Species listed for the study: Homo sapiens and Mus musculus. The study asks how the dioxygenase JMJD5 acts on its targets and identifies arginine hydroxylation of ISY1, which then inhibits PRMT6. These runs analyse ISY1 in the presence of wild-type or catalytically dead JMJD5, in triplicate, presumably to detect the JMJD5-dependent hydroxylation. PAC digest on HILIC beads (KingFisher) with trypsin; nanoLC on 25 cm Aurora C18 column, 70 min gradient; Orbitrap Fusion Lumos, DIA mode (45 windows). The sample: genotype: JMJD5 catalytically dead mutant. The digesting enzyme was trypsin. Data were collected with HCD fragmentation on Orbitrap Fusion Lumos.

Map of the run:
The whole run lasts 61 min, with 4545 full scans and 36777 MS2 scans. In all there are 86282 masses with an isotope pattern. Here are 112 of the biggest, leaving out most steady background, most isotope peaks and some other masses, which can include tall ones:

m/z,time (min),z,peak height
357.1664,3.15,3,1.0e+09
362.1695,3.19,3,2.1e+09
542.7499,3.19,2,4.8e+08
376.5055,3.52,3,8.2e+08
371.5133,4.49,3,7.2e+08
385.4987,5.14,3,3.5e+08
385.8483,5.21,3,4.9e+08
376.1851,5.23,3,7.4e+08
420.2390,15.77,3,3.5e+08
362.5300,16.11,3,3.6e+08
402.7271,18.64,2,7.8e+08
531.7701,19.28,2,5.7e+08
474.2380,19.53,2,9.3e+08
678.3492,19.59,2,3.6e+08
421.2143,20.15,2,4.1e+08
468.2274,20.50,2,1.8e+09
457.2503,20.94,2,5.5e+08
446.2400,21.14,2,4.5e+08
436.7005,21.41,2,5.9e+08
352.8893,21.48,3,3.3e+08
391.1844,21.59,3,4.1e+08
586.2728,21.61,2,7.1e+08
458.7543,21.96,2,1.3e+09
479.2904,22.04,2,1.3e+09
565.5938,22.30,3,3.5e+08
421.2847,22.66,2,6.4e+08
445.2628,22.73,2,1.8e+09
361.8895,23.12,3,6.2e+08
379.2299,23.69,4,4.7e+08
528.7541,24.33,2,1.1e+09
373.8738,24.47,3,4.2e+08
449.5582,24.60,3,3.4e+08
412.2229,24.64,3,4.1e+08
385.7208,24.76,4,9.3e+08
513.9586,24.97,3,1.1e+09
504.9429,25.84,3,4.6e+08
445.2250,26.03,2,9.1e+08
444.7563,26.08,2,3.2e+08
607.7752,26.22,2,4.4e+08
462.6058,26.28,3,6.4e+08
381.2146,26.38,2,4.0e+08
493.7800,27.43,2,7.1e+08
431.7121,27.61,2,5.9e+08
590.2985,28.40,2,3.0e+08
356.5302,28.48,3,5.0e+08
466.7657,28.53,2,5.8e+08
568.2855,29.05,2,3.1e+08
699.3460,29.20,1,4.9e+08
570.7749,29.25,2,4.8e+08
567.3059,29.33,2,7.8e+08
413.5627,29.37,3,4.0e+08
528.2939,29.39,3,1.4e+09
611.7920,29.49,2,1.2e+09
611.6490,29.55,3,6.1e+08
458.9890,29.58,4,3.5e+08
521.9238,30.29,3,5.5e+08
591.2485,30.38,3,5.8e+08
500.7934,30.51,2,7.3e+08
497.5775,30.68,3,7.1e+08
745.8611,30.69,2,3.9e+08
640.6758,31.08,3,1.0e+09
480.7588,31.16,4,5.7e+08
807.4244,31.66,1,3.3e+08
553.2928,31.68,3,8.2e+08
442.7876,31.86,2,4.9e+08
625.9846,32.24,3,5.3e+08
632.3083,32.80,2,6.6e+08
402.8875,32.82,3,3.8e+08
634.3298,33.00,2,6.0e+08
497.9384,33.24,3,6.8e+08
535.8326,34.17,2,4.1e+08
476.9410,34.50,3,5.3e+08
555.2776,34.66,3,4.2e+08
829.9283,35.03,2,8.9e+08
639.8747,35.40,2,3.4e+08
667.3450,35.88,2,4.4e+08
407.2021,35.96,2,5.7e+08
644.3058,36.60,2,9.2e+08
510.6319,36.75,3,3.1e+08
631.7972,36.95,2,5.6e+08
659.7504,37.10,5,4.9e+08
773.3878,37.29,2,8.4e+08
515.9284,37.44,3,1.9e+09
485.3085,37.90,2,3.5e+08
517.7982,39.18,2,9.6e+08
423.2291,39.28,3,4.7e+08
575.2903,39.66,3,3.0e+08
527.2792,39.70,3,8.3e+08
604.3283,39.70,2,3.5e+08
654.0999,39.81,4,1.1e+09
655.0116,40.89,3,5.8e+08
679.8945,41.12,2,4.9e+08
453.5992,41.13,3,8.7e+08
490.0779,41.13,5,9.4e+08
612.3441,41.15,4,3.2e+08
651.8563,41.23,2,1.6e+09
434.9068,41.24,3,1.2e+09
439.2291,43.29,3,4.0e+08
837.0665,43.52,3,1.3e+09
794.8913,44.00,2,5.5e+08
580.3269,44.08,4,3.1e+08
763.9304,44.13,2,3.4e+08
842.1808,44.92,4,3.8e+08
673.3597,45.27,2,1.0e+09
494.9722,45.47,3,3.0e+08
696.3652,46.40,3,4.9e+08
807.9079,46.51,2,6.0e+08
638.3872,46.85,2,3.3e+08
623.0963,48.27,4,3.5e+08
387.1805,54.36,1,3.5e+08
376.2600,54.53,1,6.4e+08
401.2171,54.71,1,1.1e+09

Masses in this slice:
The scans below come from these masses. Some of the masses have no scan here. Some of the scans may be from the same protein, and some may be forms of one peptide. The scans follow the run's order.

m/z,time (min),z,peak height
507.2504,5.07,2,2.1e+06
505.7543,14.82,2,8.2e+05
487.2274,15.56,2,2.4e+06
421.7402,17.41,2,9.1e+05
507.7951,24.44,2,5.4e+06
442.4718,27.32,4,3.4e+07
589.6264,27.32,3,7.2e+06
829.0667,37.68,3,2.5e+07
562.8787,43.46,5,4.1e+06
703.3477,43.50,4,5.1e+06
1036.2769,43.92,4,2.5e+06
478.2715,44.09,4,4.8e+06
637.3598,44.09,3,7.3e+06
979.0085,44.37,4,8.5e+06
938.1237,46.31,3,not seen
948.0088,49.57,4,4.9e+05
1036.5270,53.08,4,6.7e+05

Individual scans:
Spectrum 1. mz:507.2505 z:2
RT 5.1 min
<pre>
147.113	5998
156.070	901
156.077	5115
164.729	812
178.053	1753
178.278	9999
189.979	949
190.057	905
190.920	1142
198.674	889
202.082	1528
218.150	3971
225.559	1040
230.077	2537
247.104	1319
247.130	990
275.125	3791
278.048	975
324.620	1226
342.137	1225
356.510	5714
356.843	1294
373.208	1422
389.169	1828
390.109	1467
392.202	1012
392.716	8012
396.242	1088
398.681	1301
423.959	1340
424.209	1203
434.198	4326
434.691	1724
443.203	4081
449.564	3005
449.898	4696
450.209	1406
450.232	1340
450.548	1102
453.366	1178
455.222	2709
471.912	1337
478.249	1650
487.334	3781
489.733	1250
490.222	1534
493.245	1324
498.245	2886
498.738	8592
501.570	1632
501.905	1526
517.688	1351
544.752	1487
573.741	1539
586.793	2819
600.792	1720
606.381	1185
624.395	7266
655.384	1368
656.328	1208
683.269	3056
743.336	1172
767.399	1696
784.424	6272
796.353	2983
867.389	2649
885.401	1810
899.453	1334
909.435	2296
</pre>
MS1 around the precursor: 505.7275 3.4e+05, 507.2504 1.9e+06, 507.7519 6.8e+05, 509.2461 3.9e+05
Possible peptides:
1) NDC(cam)HRIAK - 99%
Marked peaks:
mz,ion
147.113,y1
202.082,a2
218.150,y2
230.077,b2
342.137,b5++
390.109,b3
392.716,y6++
398.681,b6++
434.198,b7++
450.232,y7++
487.334,y4
498.245,prec-H2O++
498.738,prec-NH3++
624.395,y5
683.269,b5
767.399,y6-NH3
784.424,y6
796.353,b6
867.389,b7
899.453,y7

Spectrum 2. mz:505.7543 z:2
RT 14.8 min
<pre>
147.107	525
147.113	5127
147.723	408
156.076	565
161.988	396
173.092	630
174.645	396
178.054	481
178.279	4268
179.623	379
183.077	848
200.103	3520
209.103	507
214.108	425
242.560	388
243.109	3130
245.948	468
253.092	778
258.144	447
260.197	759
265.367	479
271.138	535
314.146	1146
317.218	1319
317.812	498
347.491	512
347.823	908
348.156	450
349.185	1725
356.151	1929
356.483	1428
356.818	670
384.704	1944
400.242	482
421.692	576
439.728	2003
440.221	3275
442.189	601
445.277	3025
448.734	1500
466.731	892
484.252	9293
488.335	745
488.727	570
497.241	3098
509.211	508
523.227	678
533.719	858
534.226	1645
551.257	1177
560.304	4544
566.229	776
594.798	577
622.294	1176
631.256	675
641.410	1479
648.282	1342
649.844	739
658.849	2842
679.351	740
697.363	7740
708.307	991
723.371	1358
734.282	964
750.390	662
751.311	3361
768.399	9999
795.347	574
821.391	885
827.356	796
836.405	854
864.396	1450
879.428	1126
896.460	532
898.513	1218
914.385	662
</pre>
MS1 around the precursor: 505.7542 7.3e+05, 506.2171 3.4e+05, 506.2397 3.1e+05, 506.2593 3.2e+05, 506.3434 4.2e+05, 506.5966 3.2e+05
Possible peptides:
1) (carb)-AQAHDGAGLK - 90%
Marked peaks:
mz,ion
147.113,y1
200.103,internal-QA
209.103,internal-AH
243.109,b2
253.092,internal-HD
260.197,y2
314.146,b3
317.218,y3
349.185,y7++
384.704,y8++
439.728,y9-H2O++
440.221,y9-NH3++
445.277,y5
448.734,y9++
497.241,prec-NH3++
560.304,y6
566.229,b5
679.351,y7-H2O
697.363,y7
734.282,b8-NH3
750.390,y8-H2O
751.311,b8
768.399,y8
836.405,a9
864.396,b9
879.428,y9-NH3
896.460,y9

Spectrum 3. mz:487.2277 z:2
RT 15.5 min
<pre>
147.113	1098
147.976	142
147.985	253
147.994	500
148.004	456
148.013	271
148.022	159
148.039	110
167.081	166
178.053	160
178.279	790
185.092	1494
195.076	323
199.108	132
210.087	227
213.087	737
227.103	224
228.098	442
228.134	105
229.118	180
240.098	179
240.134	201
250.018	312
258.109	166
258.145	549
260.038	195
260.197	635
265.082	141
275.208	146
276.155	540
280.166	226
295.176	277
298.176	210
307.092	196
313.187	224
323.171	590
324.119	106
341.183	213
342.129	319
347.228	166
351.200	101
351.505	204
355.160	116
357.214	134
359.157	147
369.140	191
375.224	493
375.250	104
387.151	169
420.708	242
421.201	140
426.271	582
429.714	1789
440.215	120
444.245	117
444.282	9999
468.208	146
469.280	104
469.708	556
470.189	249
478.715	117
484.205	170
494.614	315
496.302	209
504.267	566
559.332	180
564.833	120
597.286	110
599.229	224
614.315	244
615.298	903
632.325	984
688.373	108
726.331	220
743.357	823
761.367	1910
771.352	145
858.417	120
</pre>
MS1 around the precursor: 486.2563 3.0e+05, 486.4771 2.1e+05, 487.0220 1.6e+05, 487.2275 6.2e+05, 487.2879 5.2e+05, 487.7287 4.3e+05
Possible peptides:
1) DPEQEVEK - 99%
Marked peaks:
mz,ion
147.113,y1
185.092,a2
195.076,b2-H2O
213.087,b2
258.145,y2-H2O
276.155,y2
324.119,b3-H2O
342.129,b3
355.160,internal-PEQ
357.214,y3-H2O
369.140,internal-EQE-H2O
375.224,y3
387.151,internal-EQE
420.708,y7-H2O++
421.201,y7-NH3++
429.714,y7++
470.189,b4
478.715,prec-NH3++
484.205,internal-PEQE
504.267,y4
599.229,b5
614.315,y5-H2O
615.298,y5-NH3
632.325,y5
743.357,y6-H2O
761.367,y6
858.417,y7

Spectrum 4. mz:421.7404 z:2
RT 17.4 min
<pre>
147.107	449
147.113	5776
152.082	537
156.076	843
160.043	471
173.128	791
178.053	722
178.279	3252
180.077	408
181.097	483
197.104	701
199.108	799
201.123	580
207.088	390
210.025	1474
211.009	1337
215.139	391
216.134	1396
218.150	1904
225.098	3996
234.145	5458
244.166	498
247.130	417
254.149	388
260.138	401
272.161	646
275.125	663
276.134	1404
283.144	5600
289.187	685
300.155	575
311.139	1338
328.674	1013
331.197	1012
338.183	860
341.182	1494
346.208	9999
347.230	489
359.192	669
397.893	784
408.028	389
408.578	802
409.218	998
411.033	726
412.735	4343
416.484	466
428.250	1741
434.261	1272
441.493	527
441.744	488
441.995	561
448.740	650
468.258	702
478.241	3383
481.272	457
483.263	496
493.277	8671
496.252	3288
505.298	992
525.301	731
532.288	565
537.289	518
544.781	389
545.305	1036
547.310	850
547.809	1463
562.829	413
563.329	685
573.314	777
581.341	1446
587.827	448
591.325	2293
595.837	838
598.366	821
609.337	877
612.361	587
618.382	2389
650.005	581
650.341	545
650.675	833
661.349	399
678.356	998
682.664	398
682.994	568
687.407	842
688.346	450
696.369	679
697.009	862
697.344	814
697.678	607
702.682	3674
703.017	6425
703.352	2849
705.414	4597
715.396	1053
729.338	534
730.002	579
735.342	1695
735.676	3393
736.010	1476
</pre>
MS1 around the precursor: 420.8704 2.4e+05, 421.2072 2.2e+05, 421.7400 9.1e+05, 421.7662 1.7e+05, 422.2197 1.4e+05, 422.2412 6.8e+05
Possible peptides:
1) HSLASISK - 99%
Marked peaks:
mz,ion
147.113,y1
197.104,a2
207.088,b2-H2O
216.134,y2-H2O
225.098,b2
234.145,y2
254.149,internal-SLA-H2O
272.161,internal-SLA
338.183,b3
347.230,y3
359.192,internal-SLAS
409.218,b4
412.735,prec-H2O++
434.261,y4
468.258,a5
478.241,b5-H2O
496.252,b5
505.298,y5
581.341,a6
591.325,b6-H2O
609.337,b6
618.382,y6
678.356,b7-H2O
687.407,y7-H2O
696.369,b7
705.414,y7

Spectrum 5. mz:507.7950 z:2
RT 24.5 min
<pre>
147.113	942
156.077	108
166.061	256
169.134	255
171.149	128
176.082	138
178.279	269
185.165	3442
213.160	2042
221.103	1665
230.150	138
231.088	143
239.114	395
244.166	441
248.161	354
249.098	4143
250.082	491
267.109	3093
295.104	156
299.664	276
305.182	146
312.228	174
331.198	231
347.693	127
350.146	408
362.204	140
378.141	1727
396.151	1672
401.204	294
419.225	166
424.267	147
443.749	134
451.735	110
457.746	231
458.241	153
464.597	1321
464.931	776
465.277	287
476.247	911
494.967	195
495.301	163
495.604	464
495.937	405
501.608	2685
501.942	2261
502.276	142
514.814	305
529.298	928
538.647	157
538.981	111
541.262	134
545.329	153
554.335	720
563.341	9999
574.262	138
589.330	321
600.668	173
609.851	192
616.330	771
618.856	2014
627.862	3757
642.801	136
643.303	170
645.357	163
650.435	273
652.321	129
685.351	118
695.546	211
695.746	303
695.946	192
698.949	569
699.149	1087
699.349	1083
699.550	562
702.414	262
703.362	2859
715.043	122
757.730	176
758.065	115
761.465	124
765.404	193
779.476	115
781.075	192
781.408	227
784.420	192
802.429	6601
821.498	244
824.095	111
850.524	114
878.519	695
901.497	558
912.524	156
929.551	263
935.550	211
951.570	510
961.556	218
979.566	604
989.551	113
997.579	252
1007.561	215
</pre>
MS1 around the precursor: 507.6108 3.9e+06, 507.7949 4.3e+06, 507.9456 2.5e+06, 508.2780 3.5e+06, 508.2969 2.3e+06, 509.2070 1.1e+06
Possible peptides:
1) LVVSSPTSPK - 99%
Marked peaks:
mz,ion
147.113,y1
185.165,a2
213.160,b2
244.166,y2
299.664,y6-H2O++
312.228,b3
331.198,y3
529.298,y5
616.330,y6
685.351,y7-H2O
703.362,y7
784.420,y8-H2O
802.429,y8
901.497,y9

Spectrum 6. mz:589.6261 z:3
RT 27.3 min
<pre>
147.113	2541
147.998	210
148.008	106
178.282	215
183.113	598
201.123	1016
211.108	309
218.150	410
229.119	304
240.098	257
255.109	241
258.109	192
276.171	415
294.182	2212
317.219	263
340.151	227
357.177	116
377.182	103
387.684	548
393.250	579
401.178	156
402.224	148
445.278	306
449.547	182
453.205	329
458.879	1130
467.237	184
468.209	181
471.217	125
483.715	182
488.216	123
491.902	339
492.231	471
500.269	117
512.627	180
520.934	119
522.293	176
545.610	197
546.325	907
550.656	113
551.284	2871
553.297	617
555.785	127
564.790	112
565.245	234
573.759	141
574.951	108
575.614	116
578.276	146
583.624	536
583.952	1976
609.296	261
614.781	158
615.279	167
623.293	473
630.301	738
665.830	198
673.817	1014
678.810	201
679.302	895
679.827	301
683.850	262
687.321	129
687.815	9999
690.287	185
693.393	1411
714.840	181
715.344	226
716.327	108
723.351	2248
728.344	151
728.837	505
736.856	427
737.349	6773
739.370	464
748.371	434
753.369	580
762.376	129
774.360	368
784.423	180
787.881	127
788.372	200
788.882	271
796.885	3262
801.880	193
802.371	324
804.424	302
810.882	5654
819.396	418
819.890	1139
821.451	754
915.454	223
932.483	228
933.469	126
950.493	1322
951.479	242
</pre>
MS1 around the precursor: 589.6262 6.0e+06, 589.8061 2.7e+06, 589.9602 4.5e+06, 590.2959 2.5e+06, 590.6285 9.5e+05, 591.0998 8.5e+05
Possible peptides:
1) DRETMGHRYVEVFK - 98%
Marked peaks:
mz,ion
147.113,y1
201.123,internal-VE-CO
211.108,internal-VE-H2O
229.119,internal-VE
255.109,b2-NH3
276.171,y2-H2O
294.182,y2
393.250,y3
401.178,b3
483.715,b8-NH3++
492.231,b8++
522.293,y4
551.284,y13+++
565.245,b9-NH3++
573.759,b9++
583.624,prec-H2O+++
583.952,prec-NH3+++
614.781,b10-NH3++
615.279,b10-NH3++ isotope
623.293,b10++
678.810,b11-H2O++
679.302,b11-NH3++
683.850,y11++
687.815,b11++
690.287,b6
728.344,b12-H2O++
728.837,b12-NH3++
737.349,b12++
739.370,y12-H2O++
748.371,y12++
784.423,y6
801.880,b13-H2O++
802.371,b13-NH3++
810.882,b13++

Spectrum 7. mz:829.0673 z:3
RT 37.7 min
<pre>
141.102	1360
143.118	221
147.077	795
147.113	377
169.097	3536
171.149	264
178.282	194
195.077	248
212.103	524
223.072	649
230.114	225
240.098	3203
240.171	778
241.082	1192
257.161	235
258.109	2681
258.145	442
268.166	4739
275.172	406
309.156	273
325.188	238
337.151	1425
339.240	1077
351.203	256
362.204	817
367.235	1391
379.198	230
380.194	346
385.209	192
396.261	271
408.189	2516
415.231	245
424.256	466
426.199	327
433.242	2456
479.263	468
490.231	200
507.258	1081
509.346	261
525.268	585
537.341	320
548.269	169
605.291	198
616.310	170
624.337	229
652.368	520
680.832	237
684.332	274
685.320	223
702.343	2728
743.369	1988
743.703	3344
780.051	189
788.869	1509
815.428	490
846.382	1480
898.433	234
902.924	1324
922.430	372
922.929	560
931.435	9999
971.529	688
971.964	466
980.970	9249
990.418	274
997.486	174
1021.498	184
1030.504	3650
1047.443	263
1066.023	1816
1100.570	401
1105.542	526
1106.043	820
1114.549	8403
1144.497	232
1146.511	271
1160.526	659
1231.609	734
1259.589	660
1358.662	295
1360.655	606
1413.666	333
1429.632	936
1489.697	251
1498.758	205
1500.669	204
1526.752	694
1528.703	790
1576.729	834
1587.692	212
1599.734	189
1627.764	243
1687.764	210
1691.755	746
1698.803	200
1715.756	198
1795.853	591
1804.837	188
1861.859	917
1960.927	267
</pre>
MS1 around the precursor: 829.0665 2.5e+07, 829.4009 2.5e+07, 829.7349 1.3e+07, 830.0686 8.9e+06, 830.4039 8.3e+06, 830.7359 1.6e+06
Possible peptides:
1) EQPAVVGLDSEEMERLPGDASQK - 99%
Marked peaks:
mz,ion
141.102,internal-PA-CO
147.113,y1
169.097,internal-PA
230.114,a2
240.098,b2-H2O
241.082,b2-NH3
257.161,y2-H2O
258.109,b2
258.145,y2-NH3
268.166,internal-PAV
275.172,y2
337.151,b3-H2O
362.204,y3
367.235,internal-PAVV
385.209,internal-VGLD
408.189,b4-H2O
415.231,y4-H2O
424.256,internal-PAVVG
426.199,b4
433.242,y4
507.258,b5-H2O
525.268,b5
537.341,internal-PAVVGL
548.269,y5
605.291,y6
616.310,y11++
624.337,b6
680.832,y12++
684.332,y7-H2O
685.320,y7-NH3
702.343,y7
743.369,y21+++
743.703,y21+++ isotope
788.869,y14++
815.428,y8
846.382,y15++
902.924,y16++
922.430,y17-H2O++
922.929,y17-NH3++
931.435,y17++
971.529,y9
971.964,y18-H2O++
980.970,y18++
1021.498,y19-H2O++
1030.504,y19++
1066.023,y20++
1100.570,y10
1105.542,y21-H2O++
1106.043,y21-NH3++
1114.549,y21++
1231.609,y11
1360.655,y12
1489.697,y13
1576.729,y14
1691.755,y15
1804.837,y16
1861.859,y17
1960.927,y18

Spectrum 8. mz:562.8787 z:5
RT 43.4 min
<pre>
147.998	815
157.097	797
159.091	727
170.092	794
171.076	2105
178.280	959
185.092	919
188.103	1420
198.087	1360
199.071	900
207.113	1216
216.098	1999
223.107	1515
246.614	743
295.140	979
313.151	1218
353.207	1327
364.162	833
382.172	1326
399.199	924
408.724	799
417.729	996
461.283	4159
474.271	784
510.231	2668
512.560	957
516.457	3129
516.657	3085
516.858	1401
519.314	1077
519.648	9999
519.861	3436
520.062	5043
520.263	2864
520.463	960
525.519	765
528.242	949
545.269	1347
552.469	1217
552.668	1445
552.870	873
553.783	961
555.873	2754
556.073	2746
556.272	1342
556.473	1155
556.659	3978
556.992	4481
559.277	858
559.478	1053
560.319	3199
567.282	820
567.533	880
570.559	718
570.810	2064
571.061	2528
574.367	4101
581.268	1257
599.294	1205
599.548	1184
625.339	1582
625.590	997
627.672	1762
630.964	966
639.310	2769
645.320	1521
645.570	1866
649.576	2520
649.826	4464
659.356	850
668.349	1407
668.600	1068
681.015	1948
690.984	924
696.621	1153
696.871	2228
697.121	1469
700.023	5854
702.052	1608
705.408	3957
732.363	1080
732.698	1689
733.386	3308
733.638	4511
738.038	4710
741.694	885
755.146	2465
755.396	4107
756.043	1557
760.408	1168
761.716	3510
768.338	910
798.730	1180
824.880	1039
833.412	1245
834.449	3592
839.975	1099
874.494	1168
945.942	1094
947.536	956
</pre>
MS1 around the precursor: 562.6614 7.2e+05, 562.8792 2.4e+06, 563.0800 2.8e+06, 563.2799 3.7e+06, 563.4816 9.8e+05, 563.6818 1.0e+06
Possible peptides:
1) QSPSQANGC(cam)SDHRPIDILEMLSRAK - 99%
Marked peaks:
mz,ion
188.103,a2
198.087,b2-H2O
199.071,b2-NH3
216.098,b2
295.140,b3-H2O
313.151,b3
353.207,y6++
382.172,b4-H2O
408.724,y7-H2O++
417.729,y7++
461.283,y4
474.271,y8++
510.231,b5-H2O
519.861,y23^5
520.062,y23^5 isotope
520.263,y23^5 2nd isotope
520.463,y23^5 3rd isotope
528.242,b5
559.277,prec-H2O^5
559.478,prec-NH3^5
560.319,y14+++
574.367,y5
581.268,b6-H2O
627.672,y16+++
681.015,y17+++
700.023,y18+++
705.408,y6
738.038,y19+++
761.716,y20+++
833.412,y22+++
834.449,y7
839.975,y14++
947.536,y8

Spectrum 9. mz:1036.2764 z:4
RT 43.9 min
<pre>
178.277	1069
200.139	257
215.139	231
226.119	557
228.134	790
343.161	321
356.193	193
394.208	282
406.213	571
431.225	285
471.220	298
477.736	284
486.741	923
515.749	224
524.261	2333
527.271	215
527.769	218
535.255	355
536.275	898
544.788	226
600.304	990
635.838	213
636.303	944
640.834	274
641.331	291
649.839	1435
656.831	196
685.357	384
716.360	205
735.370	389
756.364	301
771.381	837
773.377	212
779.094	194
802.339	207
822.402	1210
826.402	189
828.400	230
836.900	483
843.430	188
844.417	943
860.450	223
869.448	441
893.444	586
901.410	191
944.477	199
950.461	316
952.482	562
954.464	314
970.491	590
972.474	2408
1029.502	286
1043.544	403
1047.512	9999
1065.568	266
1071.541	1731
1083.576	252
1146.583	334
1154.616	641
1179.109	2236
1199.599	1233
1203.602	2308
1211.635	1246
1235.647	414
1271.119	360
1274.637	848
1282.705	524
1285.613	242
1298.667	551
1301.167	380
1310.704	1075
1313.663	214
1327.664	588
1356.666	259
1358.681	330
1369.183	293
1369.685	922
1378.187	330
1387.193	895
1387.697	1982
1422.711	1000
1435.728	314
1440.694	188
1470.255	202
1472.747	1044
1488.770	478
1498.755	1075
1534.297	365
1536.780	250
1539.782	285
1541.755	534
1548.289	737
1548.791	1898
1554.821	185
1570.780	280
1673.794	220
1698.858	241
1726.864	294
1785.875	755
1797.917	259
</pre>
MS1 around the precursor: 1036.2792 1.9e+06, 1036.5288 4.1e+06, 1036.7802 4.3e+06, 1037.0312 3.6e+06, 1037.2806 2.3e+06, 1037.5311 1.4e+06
Possible peptides:
1) EIRESTGAQVQVAGDMLPNSTERAITIAGVPQSVTEC(cam)VK - 99%
Marked peaks:
mz,ion
200.139,internal-QV-CO
215.139,a2
226.119,internal-PQ
228.134,internal-QV
343.161,internal-VAGD
356.193,internal-QVQ
406.213,y3
477.736,b9-H2O++
486.741,b9++
515.749,y9-NH3++
524.261,y9++
527.271,b10-H2O++
527.769,b10-H2O++ isotope
535.255,y4
536.275,b10++
600.304,b11++
636.303,y5
640.834,b12-H2O++
641.331,b12-NH3++
649.839,b12++
685.357,b13++
716.360,b6
735.370,y6
771.381,b15++
773.377,b7
822.402,y7
826.402,b8-H2O
836.900,b16++
844.417,b8
893.444,b17++
944.477,a9
950.461,y8
954.464,b9-H2O
972.474,b9
1029.502,y9-H2O
1043.544,a10
1047.512,y9
1071.541,b10
1146.583,y10
1179.109,y22++
1199.599,b11
1203.602,y11
1235.647,y23++
1271.119,b24++
1274.637,y12
1298.667,b12
1301.167,y24++
1327.664,b25++
1358.681,y25++
1369.183,b26-H2O++
1369.685,b26-H2O++ isotope
1378.187,b26++
1387.193,y26++
1387.697,y26++ isotope
1422.711,y27++
1470.255,b28++
1488.770,y14
1498.755,b29++
1539.782,b30-NH3++
1541.755,b15
1548.289,b30++
1548.791,b30++ isotope
1785.875,b17

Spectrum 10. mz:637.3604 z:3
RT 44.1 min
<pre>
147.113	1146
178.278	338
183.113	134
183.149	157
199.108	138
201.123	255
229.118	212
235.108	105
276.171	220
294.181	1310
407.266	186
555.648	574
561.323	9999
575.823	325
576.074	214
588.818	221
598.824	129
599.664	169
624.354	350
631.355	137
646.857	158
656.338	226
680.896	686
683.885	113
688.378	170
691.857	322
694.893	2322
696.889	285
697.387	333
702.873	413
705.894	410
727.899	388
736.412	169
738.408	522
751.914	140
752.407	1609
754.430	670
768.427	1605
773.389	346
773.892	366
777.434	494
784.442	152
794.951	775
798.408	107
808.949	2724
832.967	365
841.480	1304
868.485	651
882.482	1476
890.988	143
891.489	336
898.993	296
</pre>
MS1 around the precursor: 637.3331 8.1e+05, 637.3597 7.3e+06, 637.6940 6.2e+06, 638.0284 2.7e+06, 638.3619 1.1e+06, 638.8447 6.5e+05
Possible peptides:
1) LDPITGRSRGFGFVLFK - 90%
Marked peaks:
mz,ion
147.113,y1
201.123,a2
229.118,b2
276.171,y2-H2O
294.181,y2
407.266,y3
561.323,y15+++
599.664,y16+++
631.355,prec-H2O+++
702.873,b13++
727.899,y13-NH3++
736.412,y13++
752.407,b14++
784.442,y14-NH3++
808.949,b15++
832.967,y15-NH3++
841.480,y15++
882.482,b16++
898.993,y16++

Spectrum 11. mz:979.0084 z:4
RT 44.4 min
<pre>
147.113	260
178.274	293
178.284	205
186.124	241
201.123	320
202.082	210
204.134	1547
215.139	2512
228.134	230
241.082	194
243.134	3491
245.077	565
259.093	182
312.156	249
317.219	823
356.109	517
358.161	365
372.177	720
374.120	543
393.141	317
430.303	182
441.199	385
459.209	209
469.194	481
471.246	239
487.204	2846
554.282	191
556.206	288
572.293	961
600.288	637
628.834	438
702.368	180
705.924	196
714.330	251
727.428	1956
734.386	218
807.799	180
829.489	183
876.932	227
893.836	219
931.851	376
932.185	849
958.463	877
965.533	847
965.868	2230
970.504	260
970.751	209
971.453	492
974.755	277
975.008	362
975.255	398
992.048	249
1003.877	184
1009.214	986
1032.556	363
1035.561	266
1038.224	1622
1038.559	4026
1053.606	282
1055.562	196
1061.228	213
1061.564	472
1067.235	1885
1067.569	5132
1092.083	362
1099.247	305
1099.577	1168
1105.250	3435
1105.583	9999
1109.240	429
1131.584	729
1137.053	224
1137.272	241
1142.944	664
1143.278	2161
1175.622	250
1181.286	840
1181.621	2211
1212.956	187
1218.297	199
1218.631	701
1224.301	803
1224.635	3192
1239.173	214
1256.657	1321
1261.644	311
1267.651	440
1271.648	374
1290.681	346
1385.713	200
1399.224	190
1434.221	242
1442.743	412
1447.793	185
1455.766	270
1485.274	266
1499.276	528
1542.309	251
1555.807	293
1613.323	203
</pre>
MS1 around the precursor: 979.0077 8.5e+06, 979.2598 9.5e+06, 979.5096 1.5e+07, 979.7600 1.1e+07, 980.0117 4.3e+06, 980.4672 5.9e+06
Possible peptides:
1) LEEDINSSMTNSTAASRPPVTLRLVVPATQC(cam)GSLIGK - 90%
Marked peaks:
mz,ion
147.113,y1
186.124,y2-H2O
204.134,y2
215.139,a2
243.134,b2
317.219,y3
356.109,internal-EED-H2O
358.161,internal-EDI
372.177,b3
374.120,internal-EED
430.303,y4
459.209,a4
469.194,b4-H2O
487.204,b4
572.293,a5
600.288,b5
714.330,b6
734.386,y7
893.836,y26+++
931.851,y27+++
932.185,y27+++ isotope
965.533,y28+++
965.868,y28+++ isotope
974.755,prec-NH3++++
975.008,prec-NH3++++ isotope
975.255,prec-NH3++++ 2nd isotope
1009.214,y29+++
1038.224,y30+++
1038.559,y30+++ isotope
1053.606,y20++
1067.235,y31+++
1067.569,y31+++ isotope
1105.250,y32+++
1105.583,y32+++ isotope
1131.584,y11
1142.944,y33+++
1143.278,y33+++ isotope
1181.286,y34+++
1181.621,y34+++ isotope
1224.301,y35+++
1224.635,y35+++ isotope
1447.793,y28++

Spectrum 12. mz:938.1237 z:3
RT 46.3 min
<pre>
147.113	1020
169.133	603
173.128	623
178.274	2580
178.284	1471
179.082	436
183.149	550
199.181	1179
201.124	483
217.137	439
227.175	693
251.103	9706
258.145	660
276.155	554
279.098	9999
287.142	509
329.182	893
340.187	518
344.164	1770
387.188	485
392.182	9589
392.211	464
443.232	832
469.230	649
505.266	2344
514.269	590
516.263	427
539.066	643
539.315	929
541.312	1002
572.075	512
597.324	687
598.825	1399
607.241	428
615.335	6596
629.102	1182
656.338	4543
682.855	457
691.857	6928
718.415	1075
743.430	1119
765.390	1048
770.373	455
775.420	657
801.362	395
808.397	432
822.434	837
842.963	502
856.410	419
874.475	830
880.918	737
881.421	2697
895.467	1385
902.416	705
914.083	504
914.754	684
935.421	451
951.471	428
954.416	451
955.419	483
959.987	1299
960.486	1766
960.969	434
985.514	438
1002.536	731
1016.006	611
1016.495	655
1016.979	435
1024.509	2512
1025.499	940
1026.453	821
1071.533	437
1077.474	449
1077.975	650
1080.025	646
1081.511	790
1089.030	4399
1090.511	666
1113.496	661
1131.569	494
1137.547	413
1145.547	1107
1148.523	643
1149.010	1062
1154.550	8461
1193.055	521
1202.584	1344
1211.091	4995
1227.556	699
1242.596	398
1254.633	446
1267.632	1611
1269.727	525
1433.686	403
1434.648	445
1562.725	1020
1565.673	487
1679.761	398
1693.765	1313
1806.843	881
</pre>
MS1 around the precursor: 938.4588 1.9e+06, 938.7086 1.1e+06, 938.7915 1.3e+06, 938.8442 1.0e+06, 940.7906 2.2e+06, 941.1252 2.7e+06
Possible peptides:
1) DYLLMEEEFIRNQEQMKPLEEK - 99%
Marked peaks:
mz,ion
147.113,y1
199.181,internal-LL-CO
227.175,internal-LL
251.103,a2
258.145,y2-H2O
276.155,y2
279.098,b2
340.187,internal-PLE
387.188,y3-H2O
392.182,b3
469.230,internal-PLEE
505.266,b4
597.324,y5-H2O
615.335,y5
743.430,y6
765.390,y12++
874.475,y7
895.467,y14++
951.471,y15-NH3++
959.987,y15++
960.486,y15++ isotope
1002.536,y8
1016.006,y16-NH3++
1024.509,y16++
1080.025,y17-H2O++
1089.030,y17++
1090.511,b17-H2O++
1131.569,y9
1145.547,y18-H2O++
1154.550,y18++
1202.584,y19-NH3++
1211.091,y19++
1242.596,y10-NH3
1267.632,y20++

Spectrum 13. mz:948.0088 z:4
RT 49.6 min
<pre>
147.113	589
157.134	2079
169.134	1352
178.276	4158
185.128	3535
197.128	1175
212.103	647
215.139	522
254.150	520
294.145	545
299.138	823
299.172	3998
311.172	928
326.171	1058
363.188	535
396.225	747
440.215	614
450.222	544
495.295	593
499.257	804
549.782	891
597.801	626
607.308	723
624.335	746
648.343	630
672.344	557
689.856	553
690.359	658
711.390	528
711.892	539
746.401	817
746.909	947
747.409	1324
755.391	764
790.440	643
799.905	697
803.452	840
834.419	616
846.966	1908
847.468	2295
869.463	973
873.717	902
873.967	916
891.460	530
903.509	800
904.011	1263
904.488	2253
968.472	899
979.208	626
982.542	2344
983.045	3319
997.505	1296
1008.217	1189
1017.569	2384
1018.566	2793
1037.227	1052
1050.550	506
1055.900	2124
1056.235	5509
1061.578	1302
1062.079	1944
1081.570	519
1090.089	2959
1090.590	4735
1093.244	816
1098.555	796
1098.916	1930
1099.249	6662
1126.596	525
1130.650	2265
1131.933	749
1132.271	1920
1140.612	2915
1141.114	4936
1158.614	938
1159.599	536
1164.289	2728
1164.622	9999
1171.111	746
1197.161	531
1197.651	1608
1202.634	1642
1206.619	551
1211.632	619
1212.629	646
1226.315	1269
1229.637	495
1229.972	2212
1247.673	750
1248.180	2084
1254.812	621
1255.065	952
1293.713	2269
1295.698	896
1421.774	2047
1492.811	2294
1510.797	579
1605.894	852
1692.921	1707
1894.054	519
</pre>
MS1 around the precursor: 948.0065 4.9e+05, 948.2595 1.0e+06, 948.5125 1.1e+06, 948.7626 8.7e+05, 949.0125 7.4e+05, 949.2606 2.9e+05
Possible peptides:
1) IANPVEGSSGRQVTITGSAASISLAQYLINARLSSEK - 99%
Marked peaks:
mz,ion
147.113,y1
157.134,a2
185.128,b2
299.172,b3
311.172,internal-NPV
326.171,internal-PVE
363.188,y3
396.225,b4
440.215,internal-NPVE
450.222,y4
495.295,b5
607.308,b6-NH3
624.335,b6
648.343,b13++
689.856,b14-H2O++
690.359,b14-H2O++ isotope
711.390,y12++
711.892,y12++ isotope
746.401,b15-H2O++
746.909,y13++
747.409,y13++ isotope
790.440,y7
803.452,y14++
846.966,y15++
847.468,y15++ isotope
903.509,y16++
904.011,y16++ isotope
904.488,y8
982.542,y18++
983.045,y18++ isotope
1017.569,y9
1018.566,y9 isotope
1055.900,y31+++
1056.235,y31+++ isotope
1061.578,y20++
1062.079,y20++ isotope
1081.570,y21-NH3++
1090.089,y21++
1090.590,y21++ isotope
1098.916,y32+++
1099.249,y32+++ isotope
1130.650,y10
1131.933,y33+++
1132.271,y33+++ isotope
1140.612,y22++
1141.114,y22++ isotope
1164.289,y34+++
1164.622,y34+++ isotope
1197.161,y23++
1247.673,y24++
1248.180,y24++ isotope
1293.713,y11
1421.774,y12
1492.811,y13
1605.894,y14
1692.921,y15

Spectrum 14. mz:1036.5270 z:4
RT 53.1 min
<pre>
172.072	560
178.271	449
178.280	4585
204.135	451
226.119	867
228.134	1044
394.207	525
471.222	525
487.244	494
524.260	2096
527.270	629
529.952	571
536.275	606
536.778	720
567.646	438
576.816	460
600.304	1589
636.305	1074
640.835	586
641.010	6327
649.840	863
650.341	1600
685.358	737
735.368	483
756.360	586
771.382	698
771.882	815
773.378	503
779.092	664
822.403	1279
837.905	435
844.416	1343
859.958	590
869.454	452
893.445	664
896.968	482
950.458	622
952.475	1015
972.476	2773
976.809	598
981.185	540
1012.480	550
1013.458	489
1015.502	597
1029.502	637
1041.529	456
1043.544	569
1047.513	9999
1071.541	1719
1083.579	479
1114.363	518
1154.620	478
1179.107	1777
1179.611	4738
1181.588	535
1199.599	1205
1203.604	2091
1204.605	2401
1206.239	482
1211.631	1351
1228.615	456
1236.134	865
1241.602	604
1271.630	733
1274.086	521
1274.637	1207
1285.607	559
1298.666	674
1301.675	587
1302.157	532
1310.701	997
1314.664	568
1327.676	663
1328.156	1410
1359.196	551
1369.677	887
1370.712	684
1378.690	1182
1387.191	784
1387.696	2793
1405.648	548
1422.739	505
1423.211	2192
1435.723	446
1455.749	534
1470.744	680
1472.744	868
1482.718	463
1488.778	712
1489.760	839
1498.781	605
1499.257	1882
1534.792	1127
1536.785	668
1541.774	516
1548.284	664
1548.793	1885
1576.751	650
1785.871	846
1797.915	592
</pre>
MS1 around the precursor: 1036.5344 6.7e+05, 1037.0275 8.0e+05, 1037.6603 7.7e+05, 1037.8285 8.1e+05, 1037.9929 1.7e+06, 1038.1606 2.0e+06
Against scan 9, this peptide measures about 1.00 Da heavier. The peaks in common include scan 9's y6, y7, y8, y9, y9++, y11, y12 and y14. Shifted by that mass, divided by the ion's charge: scan 9's b24++ to 1271.630, b25++ to 1328.156, b26++ to 1378.690, b28++ to 1470.744, b29++ to 1499.257.
Possible peptides:
1) EIRESTGAQVQVAGDMLPN(deam)STERAITIAGVPQSVTEC(cam)VK - 90%
Marked peaks:
mz,ion
226.119,internal-PQ
228.134,internal-QV
524.260,y9++
527.270,b10-H2O++
536.275,b10++
536.778,b10++ isotope
600.304,b11++
636.305,y5
640.835,b12-H2O++
649.840,b12++
685.358,b13++
735.368,y6
756.360,b7-NH3
771.382,b15++
771.882,b15++ isotope
773.378,b7
822.403,y7
844.416,b8
893.445,b17++
950.458,y8
972.476,b9
1029.502,y9-H2O
1043.544,a10
1047.513,y9
1071.541,b10
1179.611,y22++
1181.588,b11-H2O
1199.599,b11
1203.604,y11
1204.605,y11 isotope
1236.134,y23++
1271.630,b24++
1274.637,y12
1298.666,b12
1301.675,y24++
1328.156,b25++
1359.196,y25++
1369.677,b26-H2O++
1370.712,y13-NH3
1378.690,b26++
1387.696,y26++
1423.211,y27++
1470.744,b28++
1472.744,y28++
1488.778,y14
1499.257,b29++
1536.785,y29++
1541.774,b15
1548.793,b30++
1785.871,b17

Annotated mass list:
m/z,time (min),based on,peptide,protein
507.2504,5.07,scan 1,NDC(cam)HRIAK,DCP1A
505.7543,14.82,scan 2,(carb)-AQAHDGAGLK,PLEKHM1
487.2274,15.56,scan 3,DPEQEVEK,SRRT
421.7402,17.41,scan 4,HSLASISK,FAT4
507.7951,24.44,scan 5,LVVSSPTSPK,PLEKHM1
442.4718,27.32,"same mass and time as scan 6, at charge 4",DRETMGHRYVEVFK,HNRNPH1 (or a close relative)
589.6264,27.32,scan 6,DRETMGHRYVEVFK,HNRNPH1 (or a close relative)
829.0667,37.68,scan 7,EQPAVVGLDSEEMERLPGDASQK,DCP1A
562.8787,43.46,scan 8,QSPSQANGC(cam)SDHRPIDILEMLSRAK,DCP1A
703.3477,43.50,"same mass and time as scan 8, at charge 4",QSPSQANGC(cam)SDHRPIDILEMLSRAK,DCP1A
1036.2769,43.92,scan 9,EIRESTGAQVQVAGDMLPNSTERAITIAGVPQSVTEC(cam)VK,PCBP1
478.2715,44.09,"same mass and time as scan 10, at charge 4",LDPITGRSRGFGFVLFK,HNRNPD
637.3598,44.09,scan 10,LDPITGRSRGFGFVLFK,HNRNPD
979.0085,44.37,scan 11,LEEDINSSMTNSTAASRPPVTLRLVVPATQC(cam)GSLIGK,PCBP1
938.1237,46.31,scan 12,DYLLMEEEFIRNQEQMKPLEEK,PSMC1
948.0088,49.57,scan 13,IANPVEGSSGRQVTITGSAASISLAQYLINARLSSEK,PCBP1
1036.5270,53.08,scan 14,EIRESTGAQVQVAGDMLPN(deam)STERAITIAGVPQSVTEC(cam)VK,PCBP1

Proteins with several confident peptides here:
- Scans 1, 7 and 8: 3 peptides of mRNA-decapping enzyme 1A (DCP1A, Q9NPI6). These scans cover residues 113-120, 141-165 and 230-252 of its 582 residues.
- Scans 2 and 5: 2 peptides of Pleckstrin homology domain-containing family M member 1 (PLEKHM1, Q9Y4G2). These scans cover residues 418-437 of its 1056 residues.
- Scans 9, 11, 13 and 14: 3 peptides of Poly(rC)-binding protein 1 (PCBP1, Q15365). These scans cover residues 79-115, 122-160 and 315-351 of its 356 residues.